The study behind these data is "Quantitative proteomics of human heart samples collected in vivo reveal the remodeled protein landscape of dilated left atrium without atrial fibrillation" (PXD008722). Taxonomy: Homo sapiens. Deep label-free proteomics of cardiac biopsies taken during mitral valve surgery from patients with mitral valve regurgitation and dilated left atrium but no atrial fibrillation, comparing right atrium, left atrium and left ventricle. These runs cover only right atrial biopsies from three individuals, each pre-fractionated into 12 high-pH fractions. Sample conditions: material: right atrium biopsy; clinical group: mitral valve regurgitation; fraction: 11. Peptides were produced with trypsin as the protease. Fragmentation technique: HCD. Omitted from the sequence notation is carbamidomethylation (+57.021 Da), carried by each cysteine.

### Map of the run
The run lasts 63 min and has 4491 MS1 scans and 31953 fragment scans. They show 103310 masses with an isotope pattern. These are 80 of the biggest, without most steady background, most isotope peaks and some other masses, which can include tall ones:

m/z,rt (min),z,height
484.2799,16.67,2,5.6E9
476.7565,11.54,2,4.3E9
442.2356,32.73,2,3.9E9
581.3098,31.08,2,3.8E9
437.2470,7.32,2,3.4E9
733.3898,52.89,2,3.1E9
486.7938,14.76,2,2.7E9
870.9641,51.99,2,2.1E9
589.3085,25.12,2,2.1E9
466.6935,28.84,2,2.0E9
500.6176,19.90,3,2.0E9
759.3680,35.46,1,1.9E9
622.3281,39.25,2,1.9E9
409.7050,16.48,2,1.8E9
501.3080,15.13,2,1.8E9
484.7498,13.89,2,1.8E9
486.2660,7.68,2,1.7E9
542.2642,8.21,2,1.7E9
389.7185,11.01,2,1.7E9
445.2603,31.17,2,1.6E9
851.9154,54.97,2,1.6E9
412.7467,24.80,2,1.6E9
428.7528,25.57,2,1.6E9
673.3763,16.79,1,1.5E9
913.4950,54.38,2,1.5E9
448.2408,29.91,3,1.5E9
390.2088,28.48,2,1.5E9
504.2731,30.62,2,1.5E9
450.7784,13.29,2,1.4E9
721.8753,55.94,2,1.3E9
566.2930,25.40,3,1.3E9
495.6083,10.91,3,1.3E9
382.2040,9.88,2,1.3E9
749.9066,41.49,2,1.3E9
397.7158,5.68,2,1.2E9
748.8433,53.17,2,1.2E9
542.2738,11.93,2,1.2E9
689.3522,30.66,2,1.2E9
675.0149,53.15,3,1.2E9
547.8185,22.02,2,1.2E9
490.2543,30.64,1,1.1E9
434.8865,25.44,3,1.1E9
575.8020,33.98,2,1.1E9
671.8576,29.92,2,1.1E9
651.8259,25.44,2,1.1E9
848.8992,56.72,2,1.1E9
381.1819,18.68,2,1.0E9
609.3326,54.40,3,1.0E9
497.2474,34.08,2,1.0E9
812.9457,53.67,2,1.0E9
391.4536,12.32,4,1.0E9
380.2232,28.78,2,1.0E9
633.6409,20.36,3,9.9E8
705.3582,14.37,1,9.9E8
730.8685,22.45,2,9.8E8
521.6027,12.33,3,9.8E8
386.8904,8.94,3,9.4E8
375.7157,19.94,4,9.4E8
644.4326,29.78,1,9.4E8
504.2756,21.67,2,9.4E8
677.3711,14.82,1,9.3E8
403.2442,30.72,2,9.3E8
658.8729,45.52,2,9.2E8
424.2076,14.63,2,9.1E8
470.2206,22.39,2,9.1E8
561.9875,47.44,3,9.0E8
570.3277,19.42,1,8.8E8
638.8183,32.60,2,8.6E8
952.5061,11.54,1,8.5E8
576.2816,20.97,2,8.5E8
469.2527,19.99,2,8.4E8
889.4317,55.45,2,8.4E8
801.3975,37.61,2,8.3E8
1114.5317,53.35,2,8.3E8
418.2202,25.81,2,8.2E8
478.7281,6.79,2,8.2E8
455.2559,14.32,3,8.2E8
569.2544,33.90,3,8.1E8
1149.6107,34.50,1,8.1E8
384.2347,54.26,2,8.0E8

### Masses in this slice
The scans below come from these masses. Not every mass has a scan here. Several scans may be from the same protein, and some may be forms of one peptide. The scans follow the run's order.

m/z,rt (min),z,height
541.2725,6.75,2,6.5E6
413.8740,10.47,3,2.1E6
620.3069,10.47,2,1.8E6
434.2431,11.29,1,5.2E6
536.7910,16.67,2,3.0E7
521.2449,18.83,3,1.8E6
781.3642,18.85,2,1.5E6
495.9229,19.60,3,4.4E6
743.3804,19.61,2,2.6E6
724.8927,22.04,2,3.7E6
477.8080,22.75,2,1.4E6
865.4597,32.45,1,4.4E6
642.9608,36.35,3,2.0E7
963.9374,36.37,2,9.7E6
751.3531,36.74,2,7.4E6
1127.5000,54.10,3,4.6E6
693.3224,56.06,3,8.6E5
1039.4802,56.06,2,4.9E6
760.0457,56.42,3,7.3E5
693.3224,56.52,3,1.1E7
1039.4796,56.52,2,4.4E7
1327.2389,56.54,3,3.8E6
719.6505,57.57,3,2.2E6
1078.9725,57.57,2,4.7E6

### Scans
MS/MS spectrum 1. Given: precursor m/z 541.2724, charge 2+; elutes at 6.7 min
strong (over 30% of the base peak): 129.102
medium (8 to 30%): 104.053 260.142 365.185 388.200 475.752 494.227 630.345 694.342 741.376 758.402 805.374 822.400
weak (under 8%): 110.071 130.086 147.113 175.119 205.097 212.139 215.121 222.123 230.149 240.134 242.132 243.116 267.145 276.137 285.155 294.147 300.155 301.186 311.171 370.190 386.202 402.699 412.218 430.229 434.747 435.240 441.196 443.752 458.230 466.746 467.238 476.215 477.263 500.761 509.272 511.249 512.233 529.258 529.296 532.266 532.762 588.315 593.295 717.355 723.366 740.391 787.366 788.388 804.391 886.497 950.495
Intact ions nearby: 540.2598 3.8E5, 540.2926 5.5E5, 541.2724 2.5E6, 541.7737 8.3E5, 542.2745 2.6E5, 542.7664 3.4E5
Candidate: MKQTVEAM[+15.9949]K
How sure: secure, 99%
Ion assignments: 104.053: immonium M, 129.102: y1-H2O, 130.086: y1-NH3, 147.113: y1, 230.149: y2-CH4SO, 242.132: b2-H2O, 243.116: b2-NH3, 260.142: b2, 276.137: y2-H2O, 294.147: y2, 300.155: internal-VEA, 301.186: y3-CH4SO, 365.185: y3, 370.190: b3-H2O, 388.200: b3, 402.699: y7-H2O^2, 430.229: y4-CH4SO, 443.752: y8-CH4SO^2, 466.746: y8-H2O^2, 467.238: y8-NH3^2, 475.752: y8^2, 476.215: y4-H2O, 494.227: y4, 509.272: precursor-CH4SO^2, 529.296: y5-CH4SO, 532.266: precursor-H2O^2, 532.762: precursor-NH3^2, 588.315: b5, 593.295: y5, 630.345: y6-CH4SO, 694.342: y6, 717.355: b6, 758.402: y7-CH4SO, 788.388: b7, 804.391: y7-H2O, 805.374: y7-NH3, 822.400: y7, 886.497: y8-CH4SO, 950.495: y8

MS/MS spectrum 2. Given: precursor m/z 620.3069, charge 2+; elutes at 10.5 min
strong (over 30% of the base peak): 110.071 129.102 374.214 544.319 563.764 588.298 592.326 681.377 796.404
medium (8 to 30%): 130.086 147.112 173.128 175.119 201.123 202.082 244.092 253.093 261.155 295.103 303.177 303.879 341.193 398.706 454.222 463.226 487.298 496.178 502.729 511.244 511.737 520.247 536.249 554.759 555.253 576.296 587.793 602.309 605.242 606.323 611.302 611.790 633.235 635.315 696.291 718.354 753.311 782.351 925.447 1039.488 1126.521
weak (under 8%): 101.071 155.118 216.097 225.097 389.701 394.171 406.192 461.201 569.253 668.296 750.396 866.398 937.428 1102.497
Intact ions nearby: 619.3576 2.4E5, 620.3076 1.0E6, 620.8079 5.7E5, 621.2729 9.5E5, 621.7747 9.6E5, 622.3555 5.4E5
Candidate: LSNEN[+0.9840]HGIAQR
How sure: secure, 99%
Ion assignments: 101.071: immonium Q, 110.071: immonium H, 173.128: a2, 175.119: y1, 201.123: b2, 202.082: internal-SN, 216.097: internal-NE-CO, 225.097: internal-N[+0.9840]H-CO, 244.092: internal-NE, 253.093: internal-N[+0.9840]H, 303.177: y2, 341.193: y6^2, 374.214: y3, 398.706: y7^2, 454.222: y8-H2O^2, 463.226: y8^2, 487.298: y4, 496.178: internal-NEN[+0.9840]H, 511.244: y9-H2O^2, 511.737: y9-NH3^2, 520.247: y9^2, 544.319: y5, 554.759: y10-H2O^2, 555.253: y10-NH3^2, 563.764: y10^2, 611.302: precursor-H2O^2, 611.790: precursor-NH3^2, 668.296: a6, 681.377: y6, 696.291: b6, 753.311: b7, 796.404: y7, 866.398: b8, 925.447: y8, 937.428: b9, 1039.488: y9, 1126.521: y10

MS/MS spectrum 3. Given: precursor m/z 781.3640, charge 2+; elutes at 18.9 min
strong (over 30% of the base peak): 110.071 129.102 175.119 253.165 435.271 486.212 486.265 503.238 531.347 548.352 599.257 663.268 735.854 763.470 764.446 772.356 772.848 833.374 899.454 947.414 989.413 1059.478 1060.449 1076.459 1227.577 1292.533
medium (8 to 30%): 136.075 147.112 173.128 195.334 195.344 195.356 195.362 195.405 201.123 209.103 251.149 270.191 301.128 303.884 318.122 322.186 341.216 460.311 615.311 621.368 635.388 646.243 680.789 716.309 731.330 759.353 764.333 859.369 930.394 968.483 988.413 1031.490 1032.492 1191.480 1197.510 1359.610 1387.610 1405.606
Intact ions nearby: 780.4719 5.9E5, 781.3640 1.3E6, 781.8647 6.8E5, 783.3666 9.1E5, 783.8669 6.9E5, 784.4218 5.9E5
Candidate: IRTDENGLCPACR
How sure: secure, 99%
Ion assignments: 175.119: y1, 253.165: b2-NH3, 270.191: b2, 318.122: y2-NH3, 486.212: y4-NH3, 486.265: b4, 503.238: y4, 615.311: b5, 646.243: y5-NH3, 663.268: y5, 716.309: y12-NH3^2, 772.356: precursor-H2O^2, 772.848: precursor-NH3^2, 833.374: y7, 899.454: b8, 930.394: y8-NH3, 947.414: y8, 1031.490: a9, 1059.478: b9, 1076.459: y9, 1191.480: y10, 1227.577: b11, 1292.533: y11, 1359.610: a12, 1387.610: b12

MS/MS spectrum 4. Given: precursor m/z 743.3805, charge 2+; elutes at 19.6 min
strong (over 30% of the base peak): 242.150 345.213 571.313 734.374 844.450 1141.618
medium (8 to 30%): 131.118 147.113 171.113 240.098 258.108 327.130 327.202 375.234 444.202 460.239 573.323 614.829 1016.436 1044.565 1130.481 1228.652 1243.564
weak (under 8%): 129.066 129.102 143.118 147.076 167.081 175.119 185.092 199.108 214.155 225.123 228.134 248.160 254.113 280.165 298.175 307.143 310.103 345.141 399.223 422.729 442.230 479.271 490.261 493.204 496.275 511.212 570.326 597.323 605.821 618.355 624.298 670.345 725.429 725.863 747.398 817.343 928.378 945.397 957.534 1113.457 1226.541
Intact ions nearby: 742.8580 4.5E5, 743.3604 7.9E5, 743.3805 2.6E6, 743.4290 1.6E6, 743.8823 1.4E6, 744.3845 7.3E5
Candidate: EQSPSLPEKDTVR
How sure: secure, 99%
Ion assignments: 167.081: internal-SP-H2O, 175.119: y1, 185.092: internal-SP, 240.098: b2-H2O, 258.108: b2, 280.165: internal-PSL-H2O, 298.175: internal-PSL, 327.130: b3-H2O, 345.141: b3, 375.234: y3, 422.729: y7^2, 479.271: y8^2, 490.261: y4, 511.212: b5-H2O, 571.313: y10^2, 605.821: y11-H2O^2, 614.829: y11^2, 618.355: y5, 624.298: b6-H2O, 670.345: y12-NH3^2, 734.374: precursor-H2O^2, 747.398: y6, 844.450: y7, 957.534: y8, 1044.565: y9, 1141.618: y10, 1228.652: y11
Another precursor seems to contribute: LQINAQNCVHCK (2+, m/z 742.86): 147.113: y1, 242.150: b2, 307.143: y2, 444.202: y3, 817.343: y6, 945.397: y7, 1016.436: y8, 1130.481: y9, 1243.564: y10

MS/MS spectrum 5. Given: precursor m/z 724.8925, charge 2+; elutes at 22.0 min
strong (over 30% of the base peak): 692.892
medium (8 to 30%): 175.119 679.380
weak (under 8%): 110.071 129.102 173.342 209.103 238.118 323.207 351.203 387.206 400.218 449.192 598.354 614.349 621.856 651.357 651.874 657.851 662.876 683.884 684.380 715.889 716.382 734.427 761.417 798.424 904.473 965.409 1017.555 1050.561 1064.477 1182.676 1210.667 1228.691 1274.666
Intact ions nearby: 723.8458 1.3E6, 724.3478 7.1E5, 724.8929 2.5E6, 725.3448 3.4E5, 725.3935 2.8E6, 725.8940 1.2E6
Candidate: M[+15.9949]GPLINRPHLER
How sure: uncertain, 60%
Ion assignments: 110.071: immonium H, 175.119: y1, 238.118: b3-CH4SO, 351.203: b4-CH4SO, 400.218: y3-NH3, 614.349: y10-NH3^2, 651.357: y5, 692.892: precursor-CH4SO^2, 715.889: precursor-H2O^2, 716.382: precursor-NH3^2, 734.427: b7-CH4SO, 798.424: b7, 904.473: y7-NH3, 1017.555: y8-NH3, 1210.667: b11-CH4SO, 1274.666: b11

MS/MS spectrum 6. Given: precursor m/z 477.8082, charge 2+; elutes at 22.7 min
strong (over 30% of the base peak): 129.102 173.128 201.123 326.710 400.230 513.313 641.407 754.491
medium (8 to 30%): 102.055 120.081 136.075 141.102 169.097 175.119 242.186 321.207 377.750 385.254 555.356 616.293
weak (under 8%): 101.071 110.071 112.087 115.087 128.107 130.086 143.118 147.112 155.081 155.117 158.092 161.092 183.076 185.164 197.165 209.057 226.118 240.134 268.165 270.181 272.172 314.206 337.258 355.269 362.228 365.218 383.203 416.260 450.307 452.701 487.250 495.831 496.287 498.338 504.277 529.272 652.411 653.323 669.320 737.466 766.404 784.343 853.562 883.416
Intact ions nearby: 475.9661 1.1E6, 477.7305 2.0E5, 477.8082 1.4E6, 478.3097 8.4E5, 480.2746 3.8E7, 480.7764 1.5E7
Candidate: TVLKIPQR
How sure: secure, 99%
Ion assignments: 101.071: immonium Q, 112.087: immonium R-NH3, 158.092: y1-NH3, 173.128: a2, 175.119: y1, 201.123: b2, 226.118: internal-PQ, 242.186: internal-LK, 314.206: b3, 321.207: y5^2, 355.269: internal-LKI, 377.750: y6^2, 383.203: y3-NH3, 400.230: y3, 496.287: y4-NH3, 513.313: y4, 641.407: y5, 737.466: y6-NH3, 754.491: y6, 853.562: y7

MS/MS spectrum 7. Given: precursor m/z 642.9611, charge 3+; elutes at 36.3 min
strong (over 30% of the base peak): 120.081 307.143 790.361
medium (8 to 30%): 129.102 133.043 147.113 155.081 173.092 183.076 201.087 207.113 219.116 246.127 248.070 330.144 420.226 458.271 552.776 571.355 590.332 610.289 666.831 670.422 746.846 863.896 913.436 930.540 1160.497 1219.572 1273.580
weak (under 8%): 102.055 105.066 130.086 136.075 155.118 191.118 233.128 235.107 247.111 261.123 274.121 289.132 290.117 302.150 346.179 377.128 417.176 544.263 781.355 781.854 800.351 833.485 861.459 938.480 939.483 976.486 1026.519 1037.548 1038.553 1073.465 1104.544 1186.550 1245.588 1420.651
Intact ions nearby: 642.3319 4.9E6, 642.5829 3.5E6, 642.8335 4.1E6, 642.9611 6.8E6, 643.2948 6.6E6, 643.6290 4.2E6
Candidate: EAFSCIDQN[+0.9840]RDGIICK
How sure: probable, 95%
Ion assignments: 102.055: a1, 120.081: immonium F, 129.102: y1-H2O, 130.086: y1-NH3, 133.043: immonium C(cam), 147.113: y1, 173.092: a2, 183.076: b2-H2O, 201.087: b2, 207.113: internal-FS-CO, 235.107: internal-FS, 246.127: internal-CI-CO, 248.070: internal-SC, 274.121: internal-CI, 289.132: y2-H2O, 290.117: y2-NH3, 307.143: y2, 330.144: b3-H2O, 417.176: b4-H2O, 420.226: y3, 544.263: y9-NH3^2, 552.776: y9^2, 590.332: y5, 610.289: y10^2, 666.831: y11^2, 746.846: y12^2, 781.355: y13-H2O^2, 781.854: y13-NH3^2, 790.361: y13^2, 861.459: y7, 863.896: y14^2, 976.486: y8, 1104.544: y9, 1219.572: y10

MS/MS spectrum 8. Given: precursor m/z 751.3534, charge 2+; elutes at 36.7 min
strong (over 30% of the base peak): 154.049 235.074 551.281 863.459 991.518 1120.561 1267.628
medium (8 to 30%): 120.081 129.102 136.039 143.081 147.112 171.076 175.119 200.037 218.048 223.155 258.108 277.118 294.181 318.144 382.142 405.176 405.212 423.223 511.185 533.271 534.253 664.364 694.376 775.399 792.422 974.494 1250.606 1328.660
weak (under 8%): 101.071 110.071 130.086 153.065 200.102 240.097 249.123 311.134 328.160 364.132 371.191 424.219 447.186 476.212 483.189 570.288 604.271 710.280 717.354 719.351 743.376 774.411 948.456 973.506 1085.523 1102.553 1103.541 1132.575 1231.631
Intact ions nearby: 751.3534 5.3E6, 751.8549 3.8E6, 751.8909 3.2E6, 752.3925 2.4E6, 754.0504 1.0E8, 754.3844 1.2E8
Candidate: SM[+15.9949]FEQAQIQEFK
How sure: secure, 99%
Ion assignments: 101.071: immonium Q, 120.081: immonium F, 129.102: y1-H2O, 130.086: y1-NH3, 147.112: y1, 171.076: b2-CH4SO, 200.102: internal-QA, 235.074: b2, 240.097: internal-EQ-H2O, 249.123: internal-FE-CO, 258.108: internal-EQ, 277.118: internal-FE, 294.181: y2, 318.144: b3-CH4SO, 328.160: internal-QAQ, 364.132: b3-H2O, 371.191: internal-IQE, 382.142: b3, 405.176: internal-FEQ, 405.212: y3-H2O, 423.223: y3, 447.186: b4-CH4SO, 476.212: internal-FEQA, 483.189: a4, 511.185: b4, 533.271: y4-H2O, 534.253: y4-NH3, 551.281: y4, 664.364: y5, 710.280: b6, 719.351: precursor-CH4SO^2, 774.411: y6-H2O, 775.399: y6-NH3, 792.422: y6, 863.459: y7, 973.506: y8-H2O, 974.494: y8-NH3, 991.518: y8, 1102.553: y9-H2O, 1103.541: y9-NH3, 1120.561: y9, 1250.606: y10-NH3, 1267.628: y10

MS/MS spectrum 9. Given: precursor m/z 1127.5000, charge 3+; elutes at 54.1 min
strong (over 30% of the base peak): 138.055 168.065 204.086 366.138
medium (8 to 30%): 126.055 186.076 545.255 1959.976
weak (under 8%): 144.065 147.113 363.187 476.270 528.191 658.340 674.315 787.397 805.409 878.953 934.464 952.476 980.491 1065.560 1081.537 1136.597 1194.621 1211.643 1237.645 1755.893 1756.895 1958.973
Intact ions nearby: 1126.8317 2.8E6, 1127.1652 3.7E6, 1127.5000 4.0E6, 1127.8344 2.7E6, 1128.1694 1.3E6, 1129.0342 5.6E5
Candidate: YLGN[+1622.5816]ATAIFFLPDEGK selected as M+2
How sure: probable, 90%
Ion assignments: 138.055: oxonium HexNAc fragment, 144.065: oxonium HexNAc fragment, 147.113: y1, 168.065: oxonium HexNAc-2H2O, 186.076: oxonium HexNAc-H2O, 204.086: oxonium HexNAc, 366.138: oxonium HexHexNAc, 528.191: oxonium Hex2HexNAc, 545.255: y5, 658.340: y6, 674.315: b7-NH3, 787.397: b8-NH3, 805.409: y7, 934.464: b9-NH3, 952.476: y8, 1065.560: y9, 1081.537: b10-NH3, 1136.597: y10, 1194.621: b11-NH3, 1211.643: b11, 1237.645: y11, 1755.893: Y0, 1756.895: Y0 M+1, 1958.973: Y1, 1959.976: Y1 M+1

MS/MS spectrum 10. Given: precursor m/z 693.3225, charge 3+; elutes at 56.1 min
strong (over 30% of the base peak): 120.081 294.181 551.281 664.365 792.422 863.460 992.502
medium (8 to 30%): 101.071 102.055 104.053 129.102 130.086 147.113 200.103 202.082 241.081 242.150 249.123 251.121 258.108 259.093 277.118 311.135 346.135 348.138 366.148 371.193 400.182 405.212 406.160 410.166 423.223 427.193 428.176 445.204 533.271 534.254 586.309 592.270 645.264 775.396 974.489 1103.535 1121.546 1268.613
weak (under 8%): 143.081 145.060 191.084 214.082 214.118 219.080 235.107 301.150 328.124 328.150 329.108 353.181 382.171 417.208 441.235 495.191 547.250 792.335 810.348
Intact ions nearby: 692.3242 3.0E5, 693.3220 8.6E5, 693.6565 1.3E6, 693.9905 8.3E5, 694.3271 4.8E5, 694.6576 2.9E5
Relative to scan 8, the neutral mass is about 576.25 Da heavier. Recurring here: scan 8's y1, y2, y3, y4, y5, y6 and y7.
Candidate: GSSNVFSMFEQ[+0.9840]AQIQEFK
How sure: secure, 99%
Ion assignments: 101.071: immonium Q, 102.055: immonium E, 104.053: immonium M, 120.081: immonium F, 129.102: y1-H2O, 130.086: y1-NH3, 145.060: b2, 147.113: y1, 191.084: internal-SM-CO, 200.103: internal-AQ, 202.082: internal-SN, 214.082: b3-H2O, 214.118: internal-NV, 219.080: internal-SM, 235.107: internal-FS, 241.081: internal-EQ[+0.9840]-H2O, 242.150: internal-QI, 249.123: internal-FE-CO, 258.108: internal-QE, 259.093: internal-EQ[+0.9840], 277.118: internal-FE, 294.181: y2, 301.150: internal-SNV, 328.124: b4-H2O, 329.108: b4-NH3, 346.135: b4, 348.138: internal-FSM-H2O, 353.181: internal-IQE-H2O, 366.148: internal-FSM, 371.193: internal-IQE, 405.212: y3-H2O, 406.160: internal-FEQ[+0.9840], 417.208: a5, 423.223: y3, 427.193: b5-H2O, 428.176: b5-NH3, 445.204: b5, 495.191: internal-SMFE, 533.271: y4-H2O, 534.254: y4-NH3, 551.281: y4, 592.270: b6, 664.365: y5, 775.396: y6-NH3, 792.335: b8-H2O, 792.422: y6, 810.348: b8, 863.460: y7, 974.489: y8-H2O, 992.502: y8, 1103.535: y9-H2O, 1121.546: y9, 1268.613: y10

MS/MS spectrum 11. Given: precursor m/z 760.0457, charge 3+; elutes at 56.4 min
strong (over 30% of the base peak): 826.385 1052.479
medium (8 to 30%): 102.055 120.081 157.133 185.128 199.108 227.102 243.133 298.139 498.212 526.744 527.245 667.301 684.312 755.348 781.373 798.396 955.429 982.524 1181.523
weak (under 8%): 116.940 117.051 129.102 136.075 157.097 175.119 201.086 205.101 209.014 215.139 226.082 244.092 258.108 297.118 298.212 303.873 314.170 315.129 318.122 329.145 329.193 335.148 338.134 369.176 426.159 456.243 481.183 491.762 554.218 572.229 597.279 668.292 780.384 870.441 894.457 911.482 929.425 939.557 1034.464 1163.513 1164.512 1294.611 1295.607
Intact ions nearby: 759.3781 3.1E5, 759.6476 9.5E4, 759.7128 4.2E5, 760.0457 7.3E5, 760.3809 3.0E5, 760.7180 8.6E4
Candidate: ENAEQLLIALEPEAASVYCR selected as M+2
How sure: secure, 99%
Ion assignments: 102.055: a1, 136.075: immonium Y, 157.133: internal-IA-CO, 175.119: y1, 185.128: internal-IA, 199.108: internal-EP-CO, 201.086: internal-AE, 215.139: internal-LE-CO, 226.082: b2-H2O, 227.102: internal-EP, 243.133: internal-LE, 244.092: b2, 258.108: internal-EQ, 297.118: b3-H2O, 298.139: internal-PEA, 298.212: internal-LIA, 314.170: internal-ALE, 315.129: b3, 318.122: y2-NH3, 329.145: internal-AEQ, 335.148: y2, 369.176: y6-H2O^2, 426.159: b4-H2O, 481.183: y3-NH3, 498.212: y3, 526.744: y9^2, 527.245: y9^2 M+1, 554.218: b5-H2O, 572.229: b5, 597.279: y4, 667.301: b6-H2O, 668.292: b6-NH3, 684.312: y5, 755.348: y6, 780.384: b7-H2O, 781.373: b7-NH3, 798.396: b7, 826.385: y7, 894.457: b8-NH3, 911.482: b8, 955.429: y8, 982.524: b9, 1034.464: y9-H2O, 1052.479: y9, 1163.513: y10-H2O, 1164.512: y10-H2O M+1, 1181.523: y10, 1294.611: y11, 1295.607: y11 M+1

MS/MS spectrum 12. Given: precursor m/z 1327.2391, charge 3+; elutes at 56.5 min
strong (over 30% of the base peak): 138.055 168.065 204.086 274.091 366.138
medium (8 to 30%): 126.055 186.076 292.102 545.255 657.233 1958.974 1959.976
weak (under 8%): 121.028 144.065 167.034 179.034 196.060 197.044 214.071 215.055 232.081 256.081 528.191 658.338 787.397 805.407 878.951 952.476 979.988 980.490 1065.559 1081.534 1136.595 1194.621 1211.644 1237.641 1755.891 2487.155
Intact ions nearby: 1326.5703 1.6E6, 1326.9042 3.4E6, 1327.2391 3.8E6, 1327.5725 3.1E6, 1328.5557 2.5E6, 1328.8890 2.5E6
Candidate: YLGNATAIFFLPDEGK, glycosylated (about 2223 Da of glycan, composition uncertain), taking the precursor as the M+1 isotope peak
How sure: probable, 90%
Ion assignments: 138.055: oxonium HexNAc fragment, 144.065: oxonium HexNAc fragment, 168.065: oxonium HexNAc-2H2O, 186.076: oxonium HexNAc-H2O, 204.086: oxonium HexNAc, 366.138: oxonium HexHexNAc, 528.191: oxonium Hex2HexNAc, 545.255: y5, 658.338: y6, 787.397: b8-NH3, 805.407: y7, 952.476: y8, 979.988: Y1^2, 980.490: Y1^2 M+1, 1065.559: y9, 1081.534: b10-NH3, 1136.595: y10, 1194.621: b11-NH3, 1211.644: b11, 1237.641: y11, 1755.891: Y0, 1958.974: Y1, 1959.976: Y1 M+1

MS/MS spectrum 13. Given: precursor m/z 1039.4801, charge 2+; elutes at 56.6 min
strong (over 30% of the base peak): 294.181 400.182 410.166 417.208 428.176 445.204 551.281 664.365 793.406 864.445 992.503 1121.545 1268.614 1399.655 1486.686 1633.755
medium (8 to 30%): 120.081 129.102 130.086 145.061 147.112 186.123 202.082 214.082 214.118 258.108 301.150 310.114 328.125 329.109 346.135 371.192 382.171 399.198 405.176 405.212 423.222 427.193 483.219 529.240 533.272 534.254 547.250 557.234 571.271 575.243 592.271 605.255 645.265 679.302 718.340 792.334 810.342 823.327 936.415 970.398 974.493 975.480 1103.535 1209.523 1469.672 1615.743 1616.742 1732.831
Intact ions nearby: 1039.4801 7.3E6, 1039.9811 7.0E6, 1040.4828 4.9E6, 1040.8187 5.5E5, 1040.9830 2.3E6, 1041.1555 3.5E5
The same neutral mass as scan 10, in a different charge state. A modification may sit on another residue here, which would move the fragments between the two sites. Shared peaks include that scan's y1, y2, y3, y4, y5, y8, y9 and y10.
Candidate: GSSNVFSMFEQAQ[+0.9840]IQEFK
How sure: secure, 99%
Ion assignments: 120.081: immonium F, 129.102: y1-H2O, 130.086: y1-NH3, 145.061: b2, 147.112: y1, 186.123: internal-NV-CO, 202.082: internal-SN, 214.082: b3-H2O, 214.118: internal-NV, 258.108: internal-EQ, 294.181: y2, 301.150: internal-SNV, 328.125: b4-H2O, 329.109: b4-NH3, 346.135: b4, 371.192: internal-Q[+0.9840]IQ, 405.176: internal-FEQ, 405.212: y3-H2O, 417.208: a5, 423.222: y3, 427.193: b5-H2O, 428.176: b5-NH3, 445.204: b5, 533.272: y4-H2O, 534.254: y4-NH3, 551.281: y4, 575.243: b6-NH3, 592.271: b6, 664.365: y5, 679.302: b7, 792.334: b8-H2O, 793.406: y6, 810.342: b8, 864.445: y7, 974.493: y8-H2O, 975.480: y8-NH3, 992.503: y8, 1103.535: y9-H2O, 1121.545: y9, 1268.614: y10, 1399.655: y11, 1469.672: y12-NH3, 1486.686: y12, 1615.743: y13-H2O, 1616.742: y13-NH3, 1633.755: y13, 1732.831: y14

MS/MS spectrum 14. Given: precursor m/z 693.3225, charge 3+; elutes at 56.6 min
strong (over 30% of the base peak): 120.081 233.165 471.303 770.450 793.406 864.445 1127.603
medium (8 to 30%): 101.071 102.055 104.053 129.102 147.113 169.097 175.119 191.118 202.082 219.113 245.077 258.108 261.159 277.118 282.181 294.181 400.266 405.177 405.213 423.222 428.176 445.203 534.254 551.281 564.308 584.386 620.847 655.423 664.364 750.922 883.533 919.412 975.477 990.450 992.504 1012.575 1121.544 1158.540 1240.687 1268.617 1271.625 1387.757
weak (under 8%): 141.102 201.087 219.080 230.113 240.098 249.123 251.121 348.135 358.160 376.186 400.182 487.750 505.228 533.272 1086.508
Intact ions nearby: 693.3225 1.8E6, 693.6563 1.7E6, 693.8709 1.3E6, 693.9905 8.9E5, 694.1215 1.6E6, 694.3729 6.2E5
The same precursor as scan 10. A modification may sit on another residue here, which would move the fragments between the two sites. Shared peaks include scan 10's y1, y2, y3, y4, y5, y8, y9 and y10.
Candidate: GSSNVFSMFEQAQ[+0.9840]IQEFK
How sure: secure, 99%
Ion assignments: 101.071: immonium Q, 102.055: immonium E, 104.053: immonium M, 120.081: immonium F, 129.102: y1-H2O, 147.113: y1, 294.181: y2, 405.177: internal-FEQ, 405.213: y3-H2O, 423.222: y3, 428.176: b5-NH3, 445.203: b5, 487.750: y8-H2O^2, 533.272: y4-H2O, 534.254: y4-NH3, 551.281: y4, 664.364: y5, 793.406: y6, 864.445: y7, 975.477: y8-NH3, 992.504: y8, 1121.544: y9, 1268.617: y10

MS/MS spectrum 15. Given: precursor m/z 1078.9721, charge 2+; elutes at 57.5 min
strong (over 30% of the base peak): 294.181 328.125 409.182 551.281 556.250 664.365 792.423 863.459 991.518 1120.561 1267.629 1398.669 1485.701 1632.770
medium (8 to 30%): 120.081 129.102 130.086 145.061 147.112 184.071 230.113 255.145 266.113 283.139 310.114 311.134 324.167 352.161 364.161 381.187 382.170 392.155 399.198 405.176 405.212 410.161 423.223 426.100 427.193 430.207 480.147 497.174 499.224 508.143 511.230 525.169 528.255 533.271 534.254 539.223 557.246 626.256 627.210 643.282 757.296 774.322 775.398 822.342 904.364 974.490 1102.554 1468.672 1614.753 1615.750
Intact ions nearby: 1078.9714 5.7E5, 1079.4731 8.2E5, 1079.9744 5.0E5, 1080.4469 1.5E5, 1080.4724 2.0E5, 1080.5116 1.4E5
Against scan 10, this peptide measures about 78.98 Da heavier. Shared peaks include scan 10's b2, y1, y2, y3, y4, y5, y6 and y7.
Candidate: GSS[+79.9663]NVFSMFEQAQIQEFK
How sure: probable, 90%
Close rivals: GS[+79.9663]SNVFSMFEQAQIQEFK [outside chance, 10%]
Ion assignments for the first candidate: 120.081: immonium F, 129.102: y1-H2O, 130.086: y1-NH3, 145.061: b2, 147.112: y1, 294.181: y2, 328.125: b4-H3PO4, 405.176: internal-FEQ, 405.212: y3-H2O, 423.223: y3, 426.100: b4, 427.193: b5-H3PO4, 497.174: a5, 508.143: b5-NH3, 525.169: b5, 533.271: y4-H2O, 534.254: y4-NH3, 551.281: y4, 664.365: y5, 775.398: y6-NH3, 792.423: y6, 863.459: y7, 974.490: y8-NH3, 991.518: y8, 1102.554: y9-H2O, 1120.561: y9, 1267.629: y10, 1398.669: y11, 1468.672: y12-NH3, 1485.701: y12, 1614.753: y13-H2O, 1615.750: y13-NH3, 1632.770: y13

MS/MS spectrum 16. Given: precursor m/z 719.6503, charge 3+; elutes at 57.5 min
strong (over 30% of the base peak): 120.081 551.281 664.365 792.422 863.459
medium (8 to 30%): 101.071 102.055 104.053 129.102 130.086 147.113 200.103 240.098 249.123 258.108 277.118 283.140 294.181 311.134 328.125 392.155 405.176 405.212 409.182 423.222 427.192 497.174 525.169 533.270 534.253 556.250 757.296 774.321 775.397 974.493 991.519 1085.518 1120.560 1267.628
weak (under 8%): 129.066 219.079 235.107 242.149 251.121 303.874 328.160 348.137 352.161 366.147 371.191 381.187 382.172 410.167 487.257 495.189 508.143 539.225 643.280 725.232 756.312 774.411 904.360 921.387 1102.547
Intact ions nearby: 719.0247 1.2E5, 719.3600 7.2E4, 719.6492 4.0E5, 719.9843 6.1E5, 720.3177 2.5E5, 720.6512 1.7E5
The same neutral mass as scan 15, at another charge and at about the same time. Recurring here: that scan's y3, y4, y5, y6, y7, y8, y9 and y10.
Candidate: GSS[+79.9663]NVFSMFEQAQIQEFK
How sure: uncertain, 55%
Close rivals: GS[+79.9663]SNVFSMFEQAQIQEFK [uncertain, 40%]
Ion assignments for the first candidate: 101.071: immonium Q, 102.055: immonium E, 104.053: immonium M, 120.081: immonium F, 129.102: y1-H2O, 130.086: y1-NH3, 147.113: y1, 200.103: internal-QA, 219.079: internal-SM, 235.107: internal-FS, 240.098: internal-EQ-H2O, 242.149: internal-QI, 249.123: internal-FE-CO, 258.108: internal-EQ, 277.118: internal-FE, 294.181: y2, 328.125: b4-H3PO4, 328.160: internal-QAQ, 348.137: internal-FSM-H2O, 366.147: internal-FSM, 371.191: internal-IQE, 405.176: internal-FEQ, 405.212: y3-H2O, 423.222: y3, 427.192: b5-H3PO4, 487.257: y8-H2O^2, 495.189: internal-SMFE, 497.174: a5, 508.143: b5-NH3, 525.169: b5, 533.270: y4-H2O, 534.253: y4-NH3, 551.281: y4, 664.365: y5, 774.411: y6-H2O, 775.397: y6-NH3, 792.422: y6, 863.459: y7, 974.493: y8-NH3, 991.519: y8, 1102.547: y9-H2O, 1120.560: y9, 1267.628: y10

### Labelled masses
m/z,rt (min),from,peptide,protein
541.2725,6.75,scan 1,MKQTVEAM[+15.9949]K,ITIH2
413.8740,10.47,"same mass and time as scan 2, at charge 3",LSNEN[+0.9840]HGIAQR,ITIH2
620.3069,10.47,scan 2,LSNEN[+0.9840]HGIAQR,ITIH2
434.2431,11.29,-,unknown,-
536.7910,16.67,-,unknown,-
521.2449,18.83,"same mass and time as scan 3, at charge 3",IRTDENGLCPACR,CNOT4
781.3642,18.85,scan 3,IRTDENGLCPACR,CNOT4
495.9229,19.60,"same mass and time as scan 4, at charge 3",EQSPSLPEKDTVR,HSPA12B
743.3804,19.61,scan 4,EQSPSLPEKDTVR,HSPA12B
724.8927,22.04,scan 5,M[+15.9949]GPLINRPHLER (uncertain),"ALDH9A1, if the peptide is right"
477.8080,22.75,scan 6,TVLKIPQR,OXA1L
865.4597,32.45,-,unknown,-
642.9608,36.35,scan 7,EAFSCIDQN[+0.9840]RDGIICK,MYL7
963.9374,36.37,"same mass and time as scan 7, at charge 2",EAFSCIDQN[+0.9840]RDGIICK,MYL7
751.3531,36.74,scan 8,SM[+15.9949]FEQAQIQEFK,MYL7
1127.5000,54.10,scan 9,YLGN[+1622.5816]ATAIFFLPDEGK selected as M+2,SERPINA1
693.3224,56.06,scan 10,GSSNVFSMFEQ[+0.9840]AQIQEFK,MYL7
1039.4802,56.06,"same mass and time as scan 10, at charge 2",GSSNVFSMFEQ[+0.9840]AQIQEFK,MYL7
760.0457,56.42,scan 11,ENAEQLLIALEPEAASVYCR selected as M+2,HSPA12B
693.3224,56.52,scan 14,GSSNVFSMFEQAQ[+0.9840]IQEFK,MYL7
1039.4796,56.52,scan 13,GSSNVFSMFEQAQ[+0.9840]IQEFK,MYL7
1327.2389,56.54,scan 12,"YLGNATAIFFLPDEGK plus an N-glycan near 2223 Da; its composition is open, taking the precursor as the M+1 isotope peak",SERPINA1
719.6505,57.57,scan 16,GSS[+79.9663]NVFSMFEQAQIQEFK (site uncertain),MYL7
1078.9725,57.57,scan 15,GSS[+79.9663]NVFSMFEQAQIQEFK (site uncertain),MYL7

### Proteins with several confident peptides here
- Scans 1 and 2: 2 peptides of Inter-alpha-trypsin inhibitor heavy chain H2 (ITIH2, P19823). These scans cover residues 326-334 and 465-475 of its 946 residues.
- Scans 4 and 11: 2 peptides of Heat shock 70 kDa protein 12B (HSPA12B, Q96MM6). These scans cover residues 190-202 and 232-251 of its 686 residues.
- Scans 7, 8, 10, 13, 14, 15 and 16: 3 peptides of Myosin regulatory light chain 2, atrial isoform (MYL7, Q01449). These scans cover residues 21-54 of its 175 residues.